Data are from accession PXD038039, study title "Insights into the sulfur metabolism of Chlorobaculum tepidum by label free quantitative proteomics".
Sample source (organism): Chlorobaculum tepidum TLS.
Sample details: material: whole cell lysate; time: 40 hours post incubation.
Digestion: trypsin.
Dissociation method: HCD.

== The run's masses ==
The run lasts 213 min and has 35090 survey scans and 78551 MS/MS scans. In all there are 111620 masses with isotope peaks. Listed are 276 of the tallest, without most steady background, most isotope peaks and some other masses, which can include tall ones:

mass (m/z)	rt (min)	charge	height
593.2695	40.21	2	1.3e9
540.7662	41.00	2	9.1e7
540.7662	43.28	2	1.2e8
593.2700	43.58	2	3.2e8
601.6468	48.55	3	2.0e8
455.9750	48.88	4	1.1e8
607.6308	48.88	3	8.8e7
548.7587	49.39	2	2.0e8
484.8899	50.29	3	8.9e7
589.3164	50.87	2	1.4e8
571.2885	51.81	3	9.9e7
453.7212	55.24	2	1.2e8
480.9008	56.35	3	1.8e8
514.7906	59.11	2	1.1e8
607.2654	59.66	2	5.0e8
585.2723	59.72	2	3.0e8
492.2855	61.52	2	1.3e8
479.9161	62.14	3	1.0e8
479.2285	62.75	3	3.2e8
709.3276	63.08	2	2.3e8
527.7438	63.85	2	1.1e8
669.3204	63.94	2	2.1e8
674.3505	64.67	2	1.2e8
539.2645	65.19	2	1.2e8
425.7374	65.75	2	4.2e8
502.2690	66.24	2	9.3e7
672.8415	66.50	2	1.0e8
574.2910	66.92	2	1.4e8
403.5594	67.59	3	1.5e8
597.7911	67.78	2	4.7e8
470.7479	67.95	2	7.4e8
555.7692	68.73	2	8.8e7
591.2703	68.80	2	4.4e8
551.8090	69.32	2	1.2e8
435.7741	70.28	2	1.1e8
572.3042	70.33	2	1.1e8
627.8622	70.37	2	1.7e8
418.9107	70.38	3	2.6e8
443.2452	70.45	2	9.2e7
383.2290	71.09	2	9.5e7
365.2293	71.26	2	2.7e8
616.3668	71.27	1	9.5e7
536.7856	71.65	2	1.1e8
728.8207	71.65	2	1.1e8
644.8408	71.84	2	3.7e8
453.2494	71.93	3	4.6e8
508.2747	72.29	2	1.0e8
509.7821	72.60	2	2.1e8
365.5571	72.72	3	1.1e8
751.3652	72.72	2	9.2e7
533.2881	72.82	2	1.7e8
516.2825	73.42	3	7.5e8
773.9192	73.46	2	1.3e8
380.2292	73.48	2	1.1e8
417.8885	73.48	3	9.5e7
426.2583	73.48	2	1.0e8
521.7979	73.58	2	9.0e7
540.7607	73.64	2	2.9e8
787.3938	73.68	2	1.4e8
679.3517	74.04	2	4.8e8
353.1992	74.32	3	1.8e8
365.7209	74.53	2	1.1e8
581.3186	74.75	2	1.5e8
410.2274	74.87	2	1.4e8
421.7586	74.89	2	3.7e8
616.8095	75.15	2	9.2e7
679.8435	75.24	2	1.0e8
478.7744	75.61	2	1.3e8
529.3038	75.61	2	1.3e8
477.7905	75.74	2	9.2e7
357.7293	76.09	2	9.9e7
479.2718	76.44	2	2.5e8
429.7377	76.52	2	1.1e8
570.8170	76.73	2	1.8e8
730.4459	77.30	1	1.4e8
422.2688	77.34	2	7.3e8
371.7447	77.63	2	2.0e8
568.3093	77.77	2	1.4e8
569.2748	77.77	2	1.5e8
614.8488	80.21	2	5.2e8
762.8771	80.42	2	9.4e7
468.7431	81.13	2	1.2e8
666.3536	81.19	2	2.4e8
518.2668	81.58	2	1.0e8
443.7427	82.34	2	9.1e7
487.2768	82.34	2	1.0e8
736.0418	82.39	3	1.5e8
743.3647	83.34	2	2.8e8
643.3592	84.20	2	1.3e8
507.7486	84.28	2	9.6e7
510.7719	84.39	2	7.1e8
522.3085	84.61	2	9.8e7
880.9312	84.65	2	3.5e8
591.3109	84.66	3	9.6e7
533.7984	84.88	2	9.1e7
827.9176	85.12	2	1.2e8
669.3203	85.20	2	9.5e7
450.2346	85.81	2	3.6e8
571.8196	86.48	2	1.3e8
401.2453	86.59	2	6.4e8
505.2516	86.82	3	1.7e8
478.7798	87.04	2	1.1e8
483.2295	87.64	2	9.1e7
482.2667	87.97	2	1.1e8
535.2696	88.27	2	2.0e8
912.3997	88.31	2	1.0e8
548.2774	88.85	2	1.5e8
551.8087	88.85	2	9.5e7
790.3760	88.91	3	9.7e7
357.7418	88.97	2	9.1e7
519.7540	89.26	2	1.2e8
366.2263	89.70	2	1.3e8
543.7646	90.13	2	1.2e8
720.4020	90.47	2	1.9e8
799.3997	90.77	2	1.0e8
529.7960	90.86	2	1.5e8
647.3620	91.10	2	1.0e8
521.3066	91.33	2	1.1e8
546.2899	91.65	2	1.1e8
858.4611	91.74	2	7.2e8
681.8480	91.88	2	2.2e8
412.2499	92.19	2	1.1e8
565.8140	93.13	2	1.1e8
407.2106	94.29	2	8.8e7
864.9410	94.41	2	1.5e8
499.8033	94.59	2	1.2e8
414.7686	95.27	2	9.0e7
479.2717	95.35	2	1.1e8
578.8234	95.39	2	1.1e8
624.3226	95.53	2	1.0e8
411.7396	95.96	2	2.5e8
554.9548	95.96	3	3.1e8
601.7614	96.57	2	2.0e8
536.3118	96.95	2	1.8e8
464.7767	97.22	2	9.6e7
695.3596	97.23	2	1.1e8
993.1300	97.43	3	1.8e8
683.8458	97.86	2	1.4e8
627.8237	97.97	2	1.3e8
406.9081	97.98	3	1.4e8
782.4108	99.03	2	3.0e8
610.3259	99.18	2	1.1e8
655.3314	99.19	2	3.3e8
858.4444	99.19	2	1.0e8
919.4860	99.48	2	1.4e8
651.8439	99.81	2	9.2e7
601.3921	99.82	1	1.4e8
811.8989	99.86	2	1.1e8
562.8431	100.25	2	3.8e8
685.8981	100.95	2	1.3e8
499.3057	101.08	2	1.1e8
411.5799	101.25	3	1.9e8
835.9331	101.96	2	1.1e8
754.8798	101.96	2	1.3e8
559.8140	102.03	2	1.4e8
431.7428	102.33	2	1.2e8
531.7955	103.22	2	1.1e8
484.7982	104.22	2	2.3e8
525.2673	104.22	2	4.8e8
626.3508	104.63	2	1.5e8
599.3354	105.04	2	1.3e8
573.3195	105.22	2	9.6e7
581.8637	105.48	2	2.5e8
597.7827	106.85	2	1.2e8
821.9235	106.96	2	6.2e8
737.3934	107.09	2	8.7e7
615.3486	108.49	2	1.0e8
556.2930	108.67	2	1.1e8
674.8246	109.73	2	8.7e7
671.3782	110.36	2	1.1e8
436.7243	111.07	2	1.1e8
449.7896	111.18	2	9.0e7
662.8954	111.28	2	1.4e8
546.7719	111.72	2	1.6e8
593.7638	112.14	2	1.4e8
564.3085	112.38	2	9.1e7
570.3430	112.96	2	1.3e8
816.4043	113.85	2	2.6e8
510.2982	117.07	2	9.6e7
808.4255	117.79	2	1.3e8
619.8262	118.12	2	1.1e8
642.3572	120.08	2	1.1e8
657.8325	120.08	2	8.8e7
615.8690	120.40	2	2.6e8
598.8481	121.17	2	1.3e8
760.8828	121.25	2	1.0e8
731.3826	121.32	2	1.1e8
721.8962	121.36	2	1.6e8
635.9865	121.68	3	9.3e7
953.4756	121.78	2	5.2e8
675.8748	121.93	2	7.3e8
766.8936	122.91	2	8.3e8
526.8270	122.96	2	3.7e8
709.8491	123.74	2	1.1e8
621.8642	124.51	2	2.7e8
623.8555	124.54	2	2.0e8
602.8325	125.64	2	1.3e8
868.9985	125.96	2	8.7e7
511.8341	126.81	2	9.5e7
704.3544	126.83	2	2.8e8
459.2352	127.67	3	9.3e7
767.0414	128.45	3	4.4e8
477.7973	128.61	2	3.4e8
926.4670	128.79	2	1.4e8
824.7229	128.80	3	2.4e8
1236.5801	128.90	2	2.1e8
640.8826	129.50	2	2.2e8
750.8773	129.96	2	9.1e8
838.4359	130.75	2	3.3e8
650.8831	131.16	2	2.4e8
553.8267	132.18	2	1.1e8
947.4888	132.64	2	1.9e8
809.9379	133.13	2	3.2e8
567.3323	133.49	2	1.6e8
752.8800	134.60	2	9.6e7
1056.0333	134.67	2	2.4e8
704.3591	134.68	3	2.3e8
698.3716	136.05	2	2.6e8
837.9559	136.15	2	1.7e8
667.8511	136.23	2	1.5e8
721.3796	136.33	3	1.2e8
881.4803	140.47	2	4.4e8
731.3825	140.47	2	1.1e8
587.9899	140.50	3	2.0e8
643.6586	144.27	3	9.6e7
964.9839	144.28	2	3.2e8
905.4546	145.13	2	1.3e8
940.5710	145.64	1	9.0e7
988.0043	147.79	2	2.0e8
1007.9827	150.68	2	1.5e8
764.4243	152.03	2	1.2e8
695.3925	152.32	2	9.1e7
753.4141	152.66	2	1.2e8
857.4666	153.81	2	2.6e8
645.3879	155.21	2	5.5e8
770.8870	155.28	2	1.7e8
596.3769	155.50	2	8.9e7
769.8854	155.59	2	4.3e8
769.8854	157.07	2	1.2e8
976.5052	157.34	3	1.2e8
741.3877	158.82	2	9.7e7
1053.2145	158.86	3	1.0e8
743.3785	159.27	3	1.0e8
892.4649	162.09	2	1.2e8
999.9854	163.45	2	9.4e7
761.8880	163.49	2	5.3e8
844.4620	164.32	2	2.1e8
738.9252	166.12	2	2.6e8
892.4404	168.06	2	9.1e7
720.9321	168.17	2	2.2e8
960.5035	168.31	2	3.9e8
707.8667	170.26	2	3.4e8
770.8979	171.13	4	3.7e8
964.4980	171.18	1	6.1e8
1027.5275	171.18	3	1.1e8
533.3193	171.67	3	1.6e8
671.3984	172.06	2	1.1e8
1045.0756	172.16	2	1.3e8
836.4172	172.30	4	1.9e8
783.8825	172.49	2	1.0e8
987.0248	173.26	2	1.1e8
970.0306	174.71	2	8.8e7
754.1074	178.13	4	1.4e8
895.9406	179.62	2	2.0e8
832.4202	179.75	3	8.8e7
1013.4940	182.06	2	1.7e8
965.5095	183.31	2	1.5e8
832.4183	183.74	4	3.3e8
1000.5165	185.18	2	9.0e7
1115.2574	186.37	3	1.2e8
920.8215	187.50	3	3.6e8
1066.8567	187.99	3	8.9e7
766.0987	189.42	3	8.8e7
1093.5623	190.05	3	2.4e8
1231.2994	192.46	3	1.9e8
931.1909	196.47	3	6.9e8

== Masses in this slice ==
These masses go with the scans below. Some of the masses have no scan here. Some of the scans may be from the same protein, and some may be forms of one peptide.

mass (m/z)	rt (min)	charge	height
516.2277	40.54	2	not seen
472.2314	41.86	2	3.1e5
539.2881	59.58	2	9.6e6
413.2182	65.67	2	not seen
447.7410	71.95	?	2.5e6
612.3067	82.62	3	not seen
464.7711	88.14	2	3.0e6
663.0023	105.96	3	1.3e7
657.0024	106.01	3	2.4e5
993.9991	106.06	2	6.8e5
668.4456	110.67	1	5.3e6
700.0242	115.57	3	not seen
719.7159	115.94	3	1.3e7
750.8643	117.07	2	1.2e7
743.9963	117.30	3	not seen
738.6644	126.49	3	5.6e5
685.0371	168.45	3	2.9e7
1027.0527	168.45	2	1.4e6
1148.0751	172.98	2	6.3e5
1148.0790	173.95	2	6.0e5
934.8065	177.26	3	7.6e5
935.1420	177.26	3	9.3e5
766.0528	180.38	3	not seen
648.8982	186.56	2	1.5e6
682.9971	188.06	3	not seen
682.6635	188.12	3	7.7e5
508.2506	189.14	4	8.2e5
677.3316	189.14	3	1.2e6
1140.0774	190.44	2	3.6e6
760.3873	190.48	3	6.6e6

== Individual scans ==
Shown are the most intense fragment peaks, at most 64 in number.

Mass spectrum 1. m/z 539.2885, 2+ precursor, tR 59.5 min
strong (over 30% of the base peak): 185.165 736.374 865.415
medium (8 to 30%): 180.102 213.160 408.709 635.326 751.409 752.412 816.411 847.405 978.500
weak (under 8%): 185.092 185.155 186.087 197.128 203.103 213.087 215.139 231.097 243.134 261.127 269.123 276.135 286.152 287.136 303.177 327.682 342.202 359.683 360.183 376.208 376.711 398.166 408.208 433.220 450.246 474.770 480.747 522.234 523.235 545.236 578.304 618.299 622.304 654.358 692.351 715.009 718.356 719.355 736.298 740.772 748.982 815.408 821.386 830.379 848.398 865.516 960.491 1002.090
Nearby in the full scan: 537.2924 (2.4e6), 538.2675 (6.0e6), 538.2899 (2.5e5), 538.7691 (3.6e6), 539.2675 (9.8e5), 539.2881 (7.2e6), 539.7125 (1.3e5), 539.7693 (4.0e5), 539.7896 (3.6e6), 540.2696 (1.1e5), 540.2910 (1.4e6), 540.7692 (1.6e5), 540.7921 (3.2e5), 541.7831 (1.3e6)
Possible peptides: {"VIETGQFQR": "99%"}
From: Sigma-54-dependent transcriptional regulator (CT1497, Q8KCC5)
What each peak is: a2 185.165, GQ internal 186.087, ET-CO internal 203.103, ET-H2O internal 213.087, b2 213.160, IE-CO internal 215.139, ET internal 231.097, IE internal 243.134, TGQ-H2O internal 269.123, QF internal 276.135, y2-NH3 286.152, TGQ internal 287.136, y2 303.177, b3 342.202, y6-H2O²⁺ 359.683, y3 450.246, y8-H2O²⁺ 480.747, y4 578.304, y5-NH3 618.299, y5 635.326, y6-H2O 718.356, y6 736.374, y7-H2O 847.405, y7-NH3 848.398, y7 865.415, y8-H2O 960.491, y8 978.500

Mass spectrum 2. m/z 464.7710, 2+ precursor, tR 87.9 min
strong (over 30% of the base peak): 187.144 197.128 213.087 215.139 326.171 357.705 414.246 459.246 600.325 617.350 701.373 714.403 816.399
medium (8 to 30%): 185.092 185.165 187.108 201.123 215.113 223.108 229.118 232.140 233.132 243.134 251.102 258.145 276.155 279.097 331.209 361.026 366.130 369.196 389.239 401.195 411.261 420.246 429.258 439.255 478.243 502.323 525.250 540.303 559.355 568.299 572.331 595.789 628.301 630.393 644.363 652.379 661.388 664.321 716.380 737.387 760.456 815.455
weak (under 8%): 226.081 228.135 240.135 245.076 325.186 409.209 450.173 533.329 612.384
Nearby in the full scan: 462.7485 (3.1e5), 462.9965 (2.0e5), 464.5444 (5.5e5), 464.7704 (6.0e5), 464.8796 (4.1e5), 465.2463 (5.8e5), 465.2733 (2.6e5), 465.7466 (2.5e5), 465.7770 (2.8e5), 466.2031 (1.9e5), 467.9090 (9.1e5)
Possible peptides: {"ITPDILEK": "99%"}
From: Sigma-54-dependent transcriptional regulator (CT1497, Q8KCC5)
What each peak is: a2 187.144, b2-H2O 197.128, b2 215.139, y2-H2O 258.145, y2 276.155, PDI internal 326.171, y6²⁺ 357.705, y3 389.239, b4-H2O 409.209, PDIL internal 439.255, y4 502.323, b5 540.303, PDILE internal 568.299, y5-NH3 600.325, y5 617.350, y6 714.403, y7 815.455

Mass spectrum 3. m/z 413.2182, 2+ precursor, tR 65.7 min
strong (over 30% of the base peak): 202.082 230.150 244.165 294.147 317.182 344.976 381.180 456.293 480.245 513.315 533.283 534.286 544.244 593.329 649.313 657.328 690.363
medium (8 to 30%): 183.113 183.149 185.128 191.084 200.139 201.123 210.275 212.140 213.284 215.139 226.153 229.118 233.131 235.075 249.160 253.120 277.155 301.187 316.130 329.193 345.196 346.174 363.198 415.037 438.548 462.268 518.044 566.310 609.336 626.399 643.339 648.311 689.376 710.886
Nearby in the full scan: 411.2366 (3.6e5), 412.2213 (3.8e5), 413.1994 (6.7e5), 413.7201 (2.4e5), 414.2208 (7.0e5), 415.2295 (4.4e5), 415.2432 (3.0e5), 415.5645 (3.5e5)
Possible peptides: unidentified

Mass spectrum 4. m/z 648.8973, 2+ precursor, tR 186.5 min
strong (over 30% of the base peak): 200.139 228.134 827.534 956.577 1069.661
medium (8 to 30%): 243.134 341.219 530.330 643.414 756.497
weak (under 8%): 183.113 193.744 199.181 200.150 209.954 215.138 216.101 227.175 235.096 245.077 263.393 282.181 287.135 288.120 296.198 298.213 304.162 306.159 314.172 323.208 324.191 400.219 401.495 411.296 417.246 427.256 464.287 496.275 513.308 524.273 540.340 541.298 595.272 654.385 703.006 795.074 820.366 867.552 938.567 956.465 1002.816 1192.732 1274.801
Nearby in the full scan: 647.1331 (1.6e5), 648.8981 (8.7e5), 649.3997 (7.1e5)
Possible peptides: {"NLIEALLILER": "99%"}
From: Sigma-54-dependent transcriptional regulator (CT1497, Q8KCC5)
What each peak is: LI-CO internal 199.181, a2 200.139, IE-CO internal 215.138, LI internal 227.175, b2 228.134, IE internal 243.134, y2-NH3 287.135, ALL internal 298.213, y2 304.162, IEA internal 314.172, b3-H2O 323.208, b3-NH3 324.191, b3 341.219, y3-NH3 400.219, ALLI internal 411.296, y3 417.246, LIEA internal 427.256, y4-NH3 513.308, b5-NH3 524.273, y4 530.330, b5 541.298, y5 643.414, b6 654.385, y6 756.497, y7 827.534, y8-H2O 938.567, y8 956.577, y9 1069.661

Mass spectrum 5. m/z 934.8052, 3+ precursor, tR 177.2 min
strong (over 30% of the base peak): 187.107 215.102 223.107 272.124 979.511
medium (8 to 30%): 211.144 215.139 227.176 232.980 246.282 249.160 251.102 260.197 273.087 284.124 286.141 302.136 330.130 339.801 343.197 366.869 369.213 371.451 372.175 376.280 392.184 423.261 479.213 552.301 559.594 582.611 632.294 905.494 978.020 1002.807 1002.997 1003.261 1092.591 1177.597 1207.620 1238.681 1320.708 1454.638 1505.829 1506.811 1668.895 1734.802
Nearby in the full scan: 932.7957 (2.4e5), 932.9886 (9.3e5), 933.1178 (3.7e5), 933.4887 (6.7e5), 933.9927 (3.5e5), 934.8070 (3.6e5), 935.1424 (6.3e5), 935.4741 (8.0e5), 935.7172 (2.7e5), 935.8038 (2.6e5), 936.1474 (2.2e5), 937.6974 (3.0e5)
Possible peptides: {"GVDVSYLDVDAYGKIDLGQLEEYLK": "90%"}
From: cysteine desulfurase (iscS, Q8KB03)
What each peak is: y2 260.197, b3 272.124, DVS-H2O internal 284.124, VDA internal 286.141, DVS internal 302.136, DVD internal 330.130, LEE internal 372.175, YLD internal 392.184, y3 423.261, SYLD internal 479.213, y4 552.301, y8 979.511, y9 1092.591, y10 1207.620, y11 1320.708, y13 1505.829, y14 1668.895

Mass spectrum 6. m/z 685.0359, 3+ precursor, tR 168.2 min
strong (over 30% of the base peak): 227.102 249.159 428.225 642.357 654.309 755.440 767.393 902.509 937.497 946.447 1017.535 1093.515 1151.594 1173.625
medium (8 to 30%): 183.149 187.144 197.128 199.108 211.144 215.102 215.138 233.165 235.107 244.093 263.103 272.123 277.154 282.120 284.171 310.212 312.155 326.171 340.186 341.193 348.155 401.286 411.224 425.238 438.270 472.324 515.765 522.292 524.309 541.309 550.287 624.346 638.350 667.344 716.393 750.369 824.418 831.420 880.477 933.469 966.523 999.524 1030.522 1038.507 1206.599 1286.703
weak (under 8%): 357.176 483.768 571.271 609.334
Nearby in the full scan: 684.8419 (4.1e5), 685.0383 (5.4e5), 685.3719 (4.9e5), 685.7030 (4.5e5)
Possible peptides: {"IPVDVNELGVDFLTISGHK": "95%"}
From: cysteine desulfurase (iscS, Q8KB03)
What each peak is: a2 183.149, LT-CO internal 187.144, PV internal 197.128, b2 211.144, VD internal 215.102, LT internal 215.138, DF-CO internal 235.107, NE internal 244.093, DF internal 263.103, GVD internal 272.123, SGH internal 282.120, y2 284.171, b3 310.212, PVD internal 312.155, y3 341.193, NEL internal 357.176, PVDV internal 411.224, b4 425.238, y4 428.225, b5 524.309, y5 541.309, y10-NH3²⁺ 550.287, y6-H2O 624.346, b6 638.350, y6 642.357, PVDVNE internal 654.309, b7-NH3 750.369, y7 755.440, b7 767.393, b8 880.477, y8 902.509, b9 937.497, y9-H2O 999.524, y9 1017.535, b11 1151.594, y11 1173.625, y12 1286.703

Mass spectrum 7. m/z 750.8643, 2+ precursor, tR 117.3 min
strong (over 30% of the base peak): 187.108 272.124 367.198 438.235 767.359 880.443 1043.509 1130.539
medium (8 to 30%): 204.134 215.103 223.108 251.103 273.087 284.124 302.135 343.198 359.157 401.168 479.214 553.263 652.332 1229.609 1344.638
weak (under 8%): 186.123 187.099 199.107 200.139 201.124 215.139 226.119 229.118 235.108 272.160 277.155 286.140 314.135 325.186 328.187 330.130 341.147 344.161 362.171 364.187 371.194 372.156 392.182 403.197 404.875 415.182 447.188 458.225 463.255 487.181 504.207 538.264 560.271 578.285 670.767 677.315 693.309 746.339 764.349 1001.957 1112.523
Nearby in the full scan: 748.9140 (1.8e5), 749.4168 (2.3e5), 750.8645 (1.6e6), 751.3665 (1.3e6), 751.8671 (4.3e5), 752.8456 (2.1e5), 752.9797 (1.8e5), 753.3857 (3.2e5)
Possible peptides: {"GVDVSYLDVDAYGK": "99%"}
From: cysteine desulfurase (iscS, Q8KB03)
What each peak is: y2-H2O 186.123, y2-NH3 187.108, LD-CO internal 201.124, y2 204.134, VD internal 215.103, SY-CO internal 223.108, LD internal 229.118, AY internal 235.108, SY internal 251.103, b3 272.124, YL internal 277.155, DVS-H2O internal 284.124, VDA internal 286.140, DVS internal 302.135, LDV internal 328.187, DVD internal 330.130, a4 343.198, SYL internal 364.187, y3 367.198, b4 371.194, YLD internal 392.182, DVDA internal 401.168, y4 438.235, b5 458.225, VSYL internal 463.255, SYLD internal 479.214, y5 553.263, y6 652.332, y7 767.359, y8 880.443, y9 1043.509, y10-H2O 1112.523, y10 1130.539, y11 1229.609, y12 1344.638

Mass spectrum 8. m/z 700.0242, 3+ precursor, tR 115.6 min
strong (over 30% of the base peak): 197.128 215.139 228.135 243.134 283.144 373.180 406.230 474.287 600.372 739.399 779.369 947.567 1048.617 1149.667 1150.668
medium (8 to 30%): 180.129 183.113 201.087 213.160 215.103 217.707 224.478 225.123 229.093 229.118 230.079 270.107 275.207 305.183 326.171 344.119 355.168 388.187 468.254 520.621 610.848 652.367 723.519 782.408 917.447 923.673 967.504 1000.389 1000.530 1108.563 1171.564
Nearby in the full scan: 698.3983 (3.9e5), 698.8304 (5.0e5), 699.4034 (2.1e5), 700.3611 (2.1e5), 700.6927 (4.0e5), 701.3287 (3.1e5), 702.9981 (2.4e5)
Possible peptides: {"[Gln->pyro-Glu]-QIYFDNNATTPLHPEVKK": "99%"}
From: cysteine desulfurase (iscS, Q8KB03)
What each peak is: a2 197.128, b2 225.123, y2 275.207, PEV internal 326.171, DNN internal 344.119, b3 388.187, y8²⁺ 474.287, y5 600.372, y11²⁺ 610.848, y14²⁺ 782.408, y8 947.567, y9 1048.617, y10 1149.667, y10 M+1 1150.668

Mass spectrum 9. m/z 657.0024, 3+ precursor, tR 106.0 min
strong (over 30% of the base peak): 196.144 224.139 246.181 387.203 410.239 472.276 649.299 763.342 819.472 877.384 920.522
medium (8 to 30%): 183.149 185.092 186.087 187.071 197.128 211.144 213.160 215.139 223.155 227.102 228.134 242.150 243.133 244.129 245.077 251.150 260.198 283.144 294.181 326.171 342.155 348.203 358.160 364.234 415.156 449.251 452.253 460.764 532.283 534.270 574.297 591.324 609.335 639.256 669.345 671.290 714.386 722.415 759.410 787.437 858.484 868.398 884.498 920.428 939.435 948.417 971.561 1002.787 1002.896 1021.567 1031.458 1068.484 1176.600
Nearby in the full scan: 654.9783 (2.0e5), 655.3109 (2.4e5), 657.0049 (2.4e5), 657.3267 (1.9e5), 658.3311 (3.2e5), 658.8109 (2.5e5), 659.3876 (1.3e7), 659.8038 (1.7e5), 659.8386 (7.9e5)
Possible peptides: {"QIYFD[Dehydrated]NNATTPLHPEVK": "65%", "QIYFDNNAT[Dehydrated]TPLHPEVK": "15%"}
The doubt is over which residue is modified.
From: cysteine desulfurase (iscS, Q8KB03), if the peptide is right
What each peak is for the leading candidate: PL-CO internal 183.149, NA internal 186.087, PL internal 211.144, LH-CO internal 223.155, b2-H2O 224.139, PE internal 227.102, b2 242.150, y2 246.181, LH internal 251.150, PEV internal 326.171, PLH internal 348.203, b3-H2O 387.203, y7²⁺ 410.239, TPLH internal 449.251, y8-NH3²⁺ 452.253, y8²⁺ 460.764, y4 472.276, b4-H2O 534.270, PLHPE internal 574.297, y5-H2O 591.324, y5 609.335, b5 649.299, y6 722.415, b6 763.342, y7 819.472, b7 877.384, a8 920.428, y8 920.522, b8 948.417, y9 1021.567, b9-H2O 1031.458

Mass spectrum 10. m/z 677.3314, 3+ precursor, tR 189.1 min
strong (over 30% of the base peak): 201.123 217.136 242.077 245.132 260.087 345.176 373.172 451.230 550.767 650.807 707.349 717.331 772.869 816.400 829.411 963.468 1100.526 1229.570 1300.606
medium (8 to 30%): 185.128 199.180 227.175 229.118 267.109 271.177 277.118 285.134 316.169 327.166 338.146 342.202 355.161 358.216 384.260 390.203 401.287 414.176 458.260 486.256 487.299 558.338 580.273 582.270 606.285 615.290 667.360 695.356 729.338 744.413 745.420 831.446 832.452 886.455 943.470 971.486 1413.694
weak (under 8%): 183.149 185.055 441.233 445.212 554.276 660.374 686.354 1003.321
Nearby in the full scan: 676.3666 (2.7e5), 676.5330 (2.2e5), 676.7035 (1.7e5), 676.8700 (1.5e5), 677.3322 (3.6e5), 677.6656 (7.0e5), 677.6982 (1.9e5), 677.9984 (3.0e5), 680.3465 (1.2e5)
Possible peptides: {"GSDILMLAEHFVHEFER": "99%"}
From: Sigma-54-dependent transcriptional regulator (CT1497, Q8KCC5)
What each peak is: LA internal 185.128, IL-CO internal 199.180, DI-CO internal 201.123, LM-CO internal 217.136, IL internal 227.175, DI internal 229.118, b3-H2O 242.077, LM internal 245.132, b3 260.087, EH internal 267.109, EF internal 277.118, HF internal 285.134, MLA internal 316.169, AEH internal 338.146, DIL internal 342.202, a4 345.176, b4-H2O 355.161, ILM internal 358.216, b4 373.172, EHF internal 414.176, MLAE internal 445.212, y3 451.230, a5 458.260, b5 486.256, y8²⁺ 550.767, y4 580.273, y9-H2O²⁺ 606.285, y9²⁺ 615.290, y10²⁺ 650.807, y11²⁺ 707.349, y5 717.331, y12²⁺ 772.869, y6 816.400, y13²⁺ 829.411, y15²⁺ 943.470, y7 963.468, y8 1100.526, y9 1229.570, y10 1300.606, y11 1413.694

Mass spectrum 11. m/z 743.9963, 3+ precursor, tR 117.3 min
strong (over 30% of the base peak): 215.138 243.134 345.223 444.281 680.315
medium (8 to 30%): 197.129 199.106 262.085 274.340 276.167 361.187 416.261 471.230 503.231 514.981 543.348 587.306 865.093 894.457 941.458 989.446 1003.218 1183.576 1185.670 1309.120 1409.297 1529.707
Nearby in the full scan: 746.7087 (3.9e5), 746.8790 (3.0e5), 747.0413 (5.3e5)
Possible peptides: {"ELVAAM[Oxidation]EMYGNPSSM[Oxidation]HAFGR": "20%", "ELVAAMEM[Oxidation]YGNPSSM[Oxidation]HAFGR": "20%", "ELVAAM[Oxidation]EM[Oxidation]YGNPSSMHAFGR": "15%"}
The doubt is over which residue is modified.
From: cysteine desulfurase (iscS, Q8KB03), if the peptide is right
What each peak is for the leading candidate: a2 215.138, b2 243.134, y9-CH4SO²⁺ 471.230, y9²⁺ 503.231, y5 587.306, y9-CH4SO 941.458

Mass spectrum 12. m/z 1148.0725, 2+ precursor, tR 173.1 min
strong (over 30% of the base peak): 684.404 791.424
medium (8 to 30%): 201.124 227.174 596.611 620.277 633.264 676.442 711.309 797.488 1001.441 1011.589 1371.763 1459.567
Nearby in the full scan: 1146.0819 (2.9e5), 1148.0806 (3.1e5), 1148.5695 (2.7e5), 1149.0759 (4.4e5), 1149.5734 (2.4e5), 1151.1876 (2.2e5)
Possible peptides: {"STTVEDVEYM[Oxidation]LDVLPGIIER": "60%"}
From: cysteine desulfurase (iscS, Q8KB03), if the peptide is right
What each peak is: TV internal 201.124, II internal 227.174, b6 633.264, y6 684.404, y7 797.488, y9 1011.589

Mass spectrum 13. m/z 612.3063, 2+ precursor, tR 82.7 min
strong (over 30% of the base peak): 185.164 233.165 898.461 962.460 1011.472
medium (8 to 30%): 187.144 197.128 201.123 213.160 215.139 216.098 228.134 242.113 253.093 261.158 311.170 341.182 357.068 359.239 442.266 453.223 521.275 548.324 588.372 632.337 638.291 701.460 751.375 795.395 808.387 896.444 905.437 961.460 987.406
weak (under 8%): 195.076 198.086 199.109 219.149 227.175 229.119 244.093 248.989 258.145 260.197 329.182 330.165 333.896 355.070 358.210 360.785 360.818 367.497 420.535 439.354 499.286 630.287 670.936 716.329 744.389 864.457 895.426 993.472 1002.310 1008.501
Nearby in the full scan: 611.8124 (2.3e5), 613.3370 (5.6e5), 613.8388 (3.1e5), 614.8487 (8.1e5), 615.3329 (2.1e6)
Possible peptides: no peptide assigned

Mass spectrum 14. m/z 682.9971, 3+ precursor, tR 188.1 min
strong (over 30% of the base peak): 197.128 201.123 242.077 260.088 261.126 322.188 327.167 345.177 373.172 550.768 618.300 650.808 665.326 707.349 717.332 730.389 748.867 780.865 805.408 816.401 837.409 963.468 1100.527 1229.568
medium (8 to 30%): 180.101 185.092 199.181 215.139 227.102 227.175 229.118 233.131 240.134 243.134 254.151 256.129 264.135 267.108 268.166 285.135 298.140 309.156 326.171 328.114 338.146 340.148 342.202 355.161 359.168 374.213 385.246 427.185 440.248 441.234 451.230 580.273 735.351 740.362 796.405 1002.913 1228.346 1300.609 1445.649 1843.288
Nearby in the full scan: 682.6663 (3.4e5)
Possible peptides: {"GSDILM[Oxidation]LAEHFVHEFER picked at isotope +1": "99%"}
From: Sigma-54-dependent transcriptional regulator (CT1497, Q8KCC5)
What each peak is: IL-CO internal 199.181, DI-CO internal 201.123, IL internal 227.175, DI internal 229.118, LM[Oxidation]-CO internal 233.131, b3-H2O 242.077, b3 260.088, LM[Oxidation] internal 261.126, EH internal 267.108, HF internal 285.135, AEH internal 338.146, DIL internal 342.202, a4 345.177, b4-H2O 355.161, y5²⁺ 359.168, b4 373.172, ILM[Oxidation] internal 374.213, y3 451.230, y8²⁺ 550.768, y4 580.273, y10²⁺ 650.808, b12²⁺ 665.326, y11²⁺ 707.349, y5 717.332, y12-CH4SO²⁺ 748.867, y12²⁺ 780.865, y13-CH4SO²⁺ 805.408, y6 816.401, y13²⁺ 837.409, y7 963.468, y8 1100.527, y9 1229.568, y10 1300.609

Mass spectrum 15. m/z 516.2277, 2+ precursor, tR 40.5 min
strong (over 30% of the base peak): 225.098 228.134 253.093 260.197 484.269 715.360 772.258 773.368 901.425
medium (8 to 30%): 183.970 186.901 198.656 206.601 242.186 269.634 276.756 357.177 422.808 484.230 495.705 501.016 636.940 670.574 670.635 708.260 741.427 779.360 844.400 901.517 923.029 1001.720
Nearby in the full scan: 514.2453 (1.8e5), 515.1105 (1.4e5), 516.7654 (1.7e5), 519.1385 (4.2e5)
Possible peptides: not identified

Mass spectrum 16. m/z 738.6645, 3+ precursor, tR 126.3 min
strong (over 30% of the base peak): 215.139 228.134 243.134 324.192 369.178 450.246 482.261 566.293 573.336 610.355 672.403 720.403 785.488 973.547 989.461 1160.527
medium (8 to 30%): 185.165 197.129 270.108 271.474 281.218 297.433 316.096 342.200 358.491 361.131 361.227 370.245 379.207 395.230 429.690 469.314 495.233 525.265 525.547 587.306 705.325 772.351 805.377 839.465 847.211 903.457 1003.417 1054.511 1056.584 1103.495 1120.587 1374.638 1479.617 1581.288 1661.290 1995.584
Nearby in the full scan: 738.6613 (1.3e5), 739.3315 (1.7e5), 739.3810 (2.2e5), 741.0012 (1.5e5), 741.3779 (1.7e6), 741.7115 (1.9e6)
Possible peptides: {"ELVAAM[Oxidation]EMYGNPSSMHAFGR": "55%", "ELVAAMEM[Oxidation]YGNPSSMHAFGR": "35%"}
The doubt is over which residue is modified.
From: cysteine desulfurase (iscS, Q8KB03)
What each peak is for the leading candidate: a2 215.139, b2 243.134, b3-H2O 324.192, b3 342.200, y3 379.207, b4-H2O 395.230, y4 450.246, y9²⁺ 495.233, y5 587.306, y7 805.377, y9 989.461, y10 1103.495, y11 1160.527, b14-NH3 1479.617
Likely also present: LNEM[Oxidation]GMLVGEIVR (2+, m/z 738.88): b2 228.134, y5 573.336, y6 672.403, y7 785.488, y9 973.547, y10 1120.587

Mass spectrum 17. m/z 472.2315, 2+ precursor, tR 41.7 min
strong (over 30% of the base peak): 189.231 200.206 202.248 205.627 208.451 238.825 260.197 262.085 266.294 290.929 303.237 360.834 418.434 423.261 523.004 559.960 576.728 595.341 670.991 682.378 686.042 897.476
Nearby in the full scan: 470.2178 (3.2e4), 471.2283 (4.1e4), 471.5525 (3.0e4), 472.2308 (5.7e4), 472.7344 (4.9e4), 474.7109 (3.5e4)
Possible peptides: {"NM[Oxidation]STAYIK": "99%"}
From: cysteine desulfurase (iscS, Q8KB03)
What each peak is: y2 260.197, b2 262.085, y3 423.261, y5 595.341, y6 682.378

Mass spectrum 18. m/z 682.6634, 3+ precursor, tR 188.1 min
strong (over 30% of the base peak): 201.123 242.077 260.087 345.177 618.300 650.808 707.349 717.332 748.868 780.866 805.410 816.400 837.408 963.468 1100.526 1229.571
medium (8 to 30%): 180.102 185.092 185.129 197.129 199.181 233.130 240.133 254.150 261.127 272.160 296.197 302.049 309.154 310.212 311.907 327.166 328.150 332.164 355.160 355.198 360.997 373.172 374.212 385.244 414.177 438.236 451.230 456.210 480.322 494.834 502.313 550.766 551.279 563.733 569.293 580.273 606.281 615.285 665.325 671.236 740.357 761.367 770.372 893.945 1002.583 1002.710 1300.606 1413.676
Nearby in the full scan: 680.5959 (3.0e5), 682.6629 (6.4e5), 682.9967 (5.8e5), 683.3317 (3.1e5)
Compared with scan 10, the neutral mass is about 16.00 Da heavier. Shared peaks include scan 10's y7, y8, y8²⁺, y9, y9²⁺, y10, y10²⁺ and y11²⁺. Shifted by that mass, divided by the ion's charge: that scan's y12²⁺ to 780.866, y13²⁺ to 837.408.
Possible peptides: {"GSDILM[Oxidation]LAEHFVHEFER": "99%"}
From: Sigma-54-dependent transcriptional regulator (CT1497, Q8KCC5)
What each peak is: LA internal 185.129, LM[Oxidation]-CO internal 233.130, b3-H2O 242.077, b3 260.087, LM[Oxidation] internal 261.127, M[Oxidation]LA internal 332.164, a4 345.177, b4-H2O 355.160, b4 373.172, ILM[Oxidation] internal 374.212, EHF internal 414.177, y3 451.230, y8²⁺ 550.766, b6-CH4SO 569.293, y4 580.273, y9-H2O²⁺ 606.281, y9²⁺ 615.285, y10²⁺ 650.808, b12²⁺ 665.325, y11²⁺ 707.349, y5 717.332, y12-CH4SO²⁺ 748.868, y12²⁺ 780.866, y13-CH4SO²⁺ 805.410, y6 816.400, y13²⁺ 837.408, y14²⁺ 893.945, y7 963.468, y8 1100.526, y9 1229.571, y10 1300.606

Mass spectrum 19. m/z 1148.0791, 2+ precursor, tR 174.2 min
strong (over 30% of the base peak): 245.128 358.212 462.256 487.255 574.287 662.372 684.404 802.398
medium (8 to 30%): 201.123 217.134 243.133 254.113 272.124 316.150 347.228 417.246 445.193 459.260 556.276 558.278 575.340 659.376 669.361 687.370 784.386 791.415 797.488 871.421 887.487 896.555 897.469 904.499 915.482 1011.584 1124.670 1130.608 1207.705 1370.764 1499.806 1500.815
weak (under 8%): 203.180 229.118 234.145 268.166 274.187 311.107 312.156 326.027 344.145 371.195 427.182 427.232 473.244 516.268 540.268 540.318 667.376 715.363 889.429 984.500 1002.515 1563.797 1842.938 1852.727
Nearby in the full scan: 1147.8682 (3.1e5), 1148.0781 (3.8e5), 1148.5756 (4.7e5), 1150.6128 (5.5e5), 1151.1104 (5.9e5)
Possible peptides: {"STTVEDVEYM[Oxidation]LDVLPGIIER": "90%"}
From: cysteine desulfurase (iscS, Q8KB03)
What each peak is: b3-H2O 272.124, b4-H2O 371.195, y3 417.246, y6-NH3 667.376, y6 684.404, y7 797.488, y8 896.555, y9 1011.584, y10 1124.670, y11-CH4SO 1207.705, y12-CH4SO 1370.764, y13-CH4SO 1499.806, y13-CH4SO M+1 1500.815, y13 1563.797, y16-CH4SO 1842.938

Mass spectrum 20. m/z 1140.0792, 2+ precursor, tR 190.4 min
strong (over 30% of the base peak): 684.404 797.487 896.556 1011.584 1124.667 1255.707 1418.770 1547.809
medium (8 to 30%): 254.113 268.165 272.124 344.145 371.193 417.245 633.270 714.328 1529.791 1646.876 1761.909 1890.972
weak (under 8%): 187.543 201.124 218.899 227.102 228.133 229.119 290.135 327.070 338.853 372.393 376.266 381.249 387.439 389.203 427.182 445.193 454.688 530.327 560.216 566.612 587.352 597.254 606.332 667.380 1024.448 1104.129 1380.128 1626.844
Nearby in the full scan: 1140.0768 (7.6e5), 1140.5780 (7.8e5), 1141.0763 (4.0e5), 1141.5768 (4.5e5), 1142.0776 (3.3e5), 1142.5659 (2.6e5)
Against scan 19, the neutral mass is about 16.00 Da lighter. Recurring here: scan 19's y3, y6, y7, y8, y9 and y10. Shifted by that mass: scan 19's y13 to 1547.809.
Possible peptides: {"STTVEDVEYMLDVLPGIIER": "99%"}
From: cysteine desulfurase (iscS, Q8KB03)
What each peak is: TV internal 201.124, VE internal 229.119, LPG internal 268.165, b3-H2O 272.124, b3 290.135, VED internal 344.145, b4-H2O 371.193, LPGI internal 381.249, b4 389.203, y3 417.245, TVED internal 445.193, y4 530.327, y5 587.352, b6 633.270, y6-NH3 667.380, y6 684.404, b7-H2O 714.328, y7 797.487, y8 896.556, y9 1011.584, b9 1024.448, y10 1124.667, y11 1255.707, y12 1418.770, y13-H2O 1529.791, y13 1547.809, y14 1646.876, y15 1761.909

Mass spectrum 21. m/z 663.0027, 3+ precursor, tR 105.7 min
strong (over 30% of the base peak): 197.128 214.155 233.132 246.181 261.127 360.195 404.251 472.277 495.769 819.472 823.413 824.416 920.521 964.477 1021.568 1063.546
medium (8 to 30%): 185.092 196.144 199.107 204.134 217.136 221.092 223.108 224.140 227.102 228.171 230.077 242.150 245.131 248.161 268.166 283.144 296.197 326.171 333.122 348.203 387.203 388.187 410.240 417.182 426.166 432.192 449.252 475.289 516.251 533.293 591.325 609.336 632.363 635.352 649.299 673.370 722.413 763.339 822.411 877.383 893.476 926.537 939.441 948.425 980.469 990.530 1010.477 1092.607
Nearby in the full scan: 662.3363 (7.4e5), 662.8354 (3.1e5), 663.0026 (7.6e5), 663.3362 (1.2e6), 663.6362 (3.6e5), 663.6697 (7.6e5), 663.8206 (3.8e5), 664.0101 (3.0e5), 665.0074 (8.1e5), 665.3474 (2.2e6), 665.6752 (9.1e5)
Possible peptides: {"QIYFDNNATTPLHPEVK": "99%"}
From: cysteine desulfurase (iscS, Q8KB03)
What each peak is: a2 214.155, b2-H2O 224.140, y2-H2O 228.171, b2 242.150, y2 246.181, PEV internal 326.171, PLH internal 348.203, b3-H2O 387.203, b3-NH3 388.187, y7²⁺ 410.240, YFD internal 426.166, TPLH internal 449.252, y4 472.277, y5-H2O 591.325, y5 609.336, b5-H2O 649.299, PLHPEV internal 673.370, y6 722.413, b6-H2O 763.339, y7 819.472, b7-H2O 877.383, y8 920.521, b8-H2O 948.425, y9 1021.568, y10 1092.607
Likely also present: M[Oxidation]LVSNMVEGVTK (2+, m/z 662.34): y2 248.161, b2 261.127, b3 360.195, y4 404.251, y5 533.293, y6 632.363, y9 964.477, y10 1063.546

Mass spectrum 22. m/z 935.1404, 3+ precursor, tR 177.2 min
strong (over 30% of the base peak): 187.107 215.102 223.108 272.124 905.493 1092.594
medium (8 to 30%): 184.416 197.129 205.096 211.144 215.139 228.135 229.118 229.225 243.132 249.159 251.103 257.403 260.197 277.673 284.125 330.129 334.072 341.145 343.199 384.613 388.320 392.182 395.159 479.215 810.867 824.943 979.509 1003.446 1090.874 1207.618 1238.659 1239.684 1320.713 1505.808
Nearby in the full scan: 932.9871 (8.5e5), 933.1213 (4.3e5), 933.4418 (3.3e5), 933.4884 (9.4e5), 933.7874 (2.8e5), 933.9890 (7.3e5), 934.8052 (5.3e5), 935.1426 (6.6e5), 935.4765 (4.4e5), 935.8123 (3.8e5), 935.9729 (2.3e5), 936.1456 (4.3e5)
Possible peptides: {"GVDVSYLDVDAYGKIDLGQLEEYLK picked at isotope +1": "90%"}
From: cysteine desulfurase (iscS, Q8KB03)
What each peak is: y2 260.197, b3 272.124, DVD internal 330.129, YLD internal 392.182, SYLD internal 479.215, y8 979.509, y9 1092.594, y10 1207.618, y11 1320.713, y13 1505.808

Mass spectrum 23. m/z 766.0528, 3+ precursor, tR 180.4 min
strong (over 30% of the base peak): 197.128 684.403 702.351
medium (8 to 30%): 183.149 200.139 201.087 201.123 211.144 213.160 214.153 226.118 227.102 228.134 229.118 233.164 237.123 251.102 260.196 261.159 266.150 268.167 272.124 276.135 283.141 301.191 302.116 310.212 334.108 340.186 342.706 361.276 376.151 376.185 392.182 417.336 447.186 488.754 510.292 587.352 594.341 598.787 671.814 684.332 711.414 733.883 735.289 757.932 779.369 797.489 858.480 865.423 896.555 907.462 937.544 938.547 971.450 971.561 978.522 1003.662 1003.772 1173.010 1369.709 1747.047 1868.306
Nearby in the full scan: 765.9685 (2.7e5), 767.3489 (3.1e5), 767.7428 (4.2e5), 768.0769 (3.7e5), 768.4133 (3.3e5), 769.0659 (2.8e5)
Possible peptides: {"STTVEDVEYM[Oxidation]LDVLPGIIER picked at isotope +1": "60%"}
From: cysteine desulfurase (iscS, Q8KB03), if the peptide is right
What each peak is: b3-H2O 272.124, y6²⁺ 342.706, y5 587.352, y6 684.403, y7 797.489, y8 896.555

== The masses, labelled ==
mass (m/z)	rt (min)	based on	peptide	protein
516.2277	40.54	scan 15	unknown	-
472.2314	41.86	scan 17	NM[Oxidation]STAYIK	iscS
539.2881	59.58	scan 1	VIETGQFQR	Sigma-54-dependent transcriptional regulator (Q8KCC5)
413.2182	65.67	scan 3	unknown	-
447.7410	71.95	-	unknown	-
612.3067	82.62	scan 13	unknown	-
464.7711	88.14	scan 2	ITPDILEK	Sigma-54-dependent transcriptional regulator (Q8KCC5)
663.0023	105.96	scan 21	QIYFDNNATTPLHPEVK	iscS
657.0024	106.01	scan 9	QIYFD[Dehydrated]NNATTPLHPEVK (uncertain)	iscS, if the peptide is right
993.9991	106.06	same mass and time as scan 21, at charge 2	QIYFDNNATTPLHPEVK	iscS
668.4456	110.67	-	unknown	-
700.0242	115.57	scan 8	[Gln->pyro-Glu]-QIYFDNNATTPLHPEVKK	iscS
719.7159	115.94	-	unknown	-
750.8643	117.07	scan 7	GVDVSYLDVDAYGK	iscS
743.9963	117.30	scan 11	ELVAAM[Oxidation]EMYGNPSSM[Oxidation]HAFGR (only a guess)	iscS, if the peptide is right
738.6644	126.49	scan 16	ELVAAM[Oxidation]EMYGNPSSMHAFGR (site uncertain)	iscS
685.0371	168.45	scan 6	IPVDVNELGVDFLTISGHK	iscS
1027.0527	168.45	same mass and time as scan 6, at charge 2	IPVDVNELGVDFLTISGHK	iscS
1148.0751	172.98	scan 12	STTVEDVEYM[Oxidation]LDVLPGIIER (uncertain)	iscS, if the peptide is right
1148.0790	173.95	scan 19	STTVEDVEYM[Oxidation]LDVLPGIIER	iscS
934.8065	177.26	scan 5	GVDVSYLDVDAYGKIDLGQLEEYLK	iscS
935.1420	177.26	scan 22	GVDVSYLDVDAYGKIDLGQLEEYLK picked at isotope +1	iscS
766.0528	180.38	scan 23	STTVEDVEYM[Oxidation]LDVLPGIIER picked at isotope +1 (uncertain)	iscS, if the peptide is right
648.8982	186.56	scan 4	NLIEALLILER	Sigma-54-dependent transcriptional regulator (Q8KCC5)
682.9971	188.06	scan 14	GSDILM[Oxidation]LAEHFVHEFER picked at isotope +1	Sigma-54-dependent transcriptional regulator (Q8KCC5)
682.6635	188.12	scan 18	GSDILM[Oxidation]LAEHFVHEFER	Sigma-54-dependent transcriptional regulator (Q8KCC5)
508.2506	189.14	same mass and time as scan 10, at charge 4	GSDILMLAEHFVHEFER	Sigma-54-dependent transcriptional regulator (Q8KCC5)
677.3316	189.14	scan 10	GSDILMLAEHFVHEFER	Sigma-54-dependent transcriptional regulator (Q8KCC5)
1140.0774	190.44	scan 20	STTVEDVEYMLDVLPGIIER	iscS
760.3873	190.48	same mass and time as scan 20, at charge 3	STTVEDVEYMLDVLPGIIER	iscS

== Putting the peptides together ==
- Scans 1, 2, 4, 10, 14 and 18: 4 peptides of Sigma-54-dependent transcriptional regulator (CT1497, Q8KCC5). These scans cover residues 122-130, 182-198, 229-239 and 243-250 of its 376 residues.
- Scans 5, 6, 7, 8, 16, 17, 19, 20, 21 and 22: 8 peptides of cysteine desulfurase (iscS, Q8KB03). These scans cover residues 5-42, 119-143, 190-208, 363-382 and 385-392 of its 400 residues. Scans 9, 11, 12 and 23 may belong here too.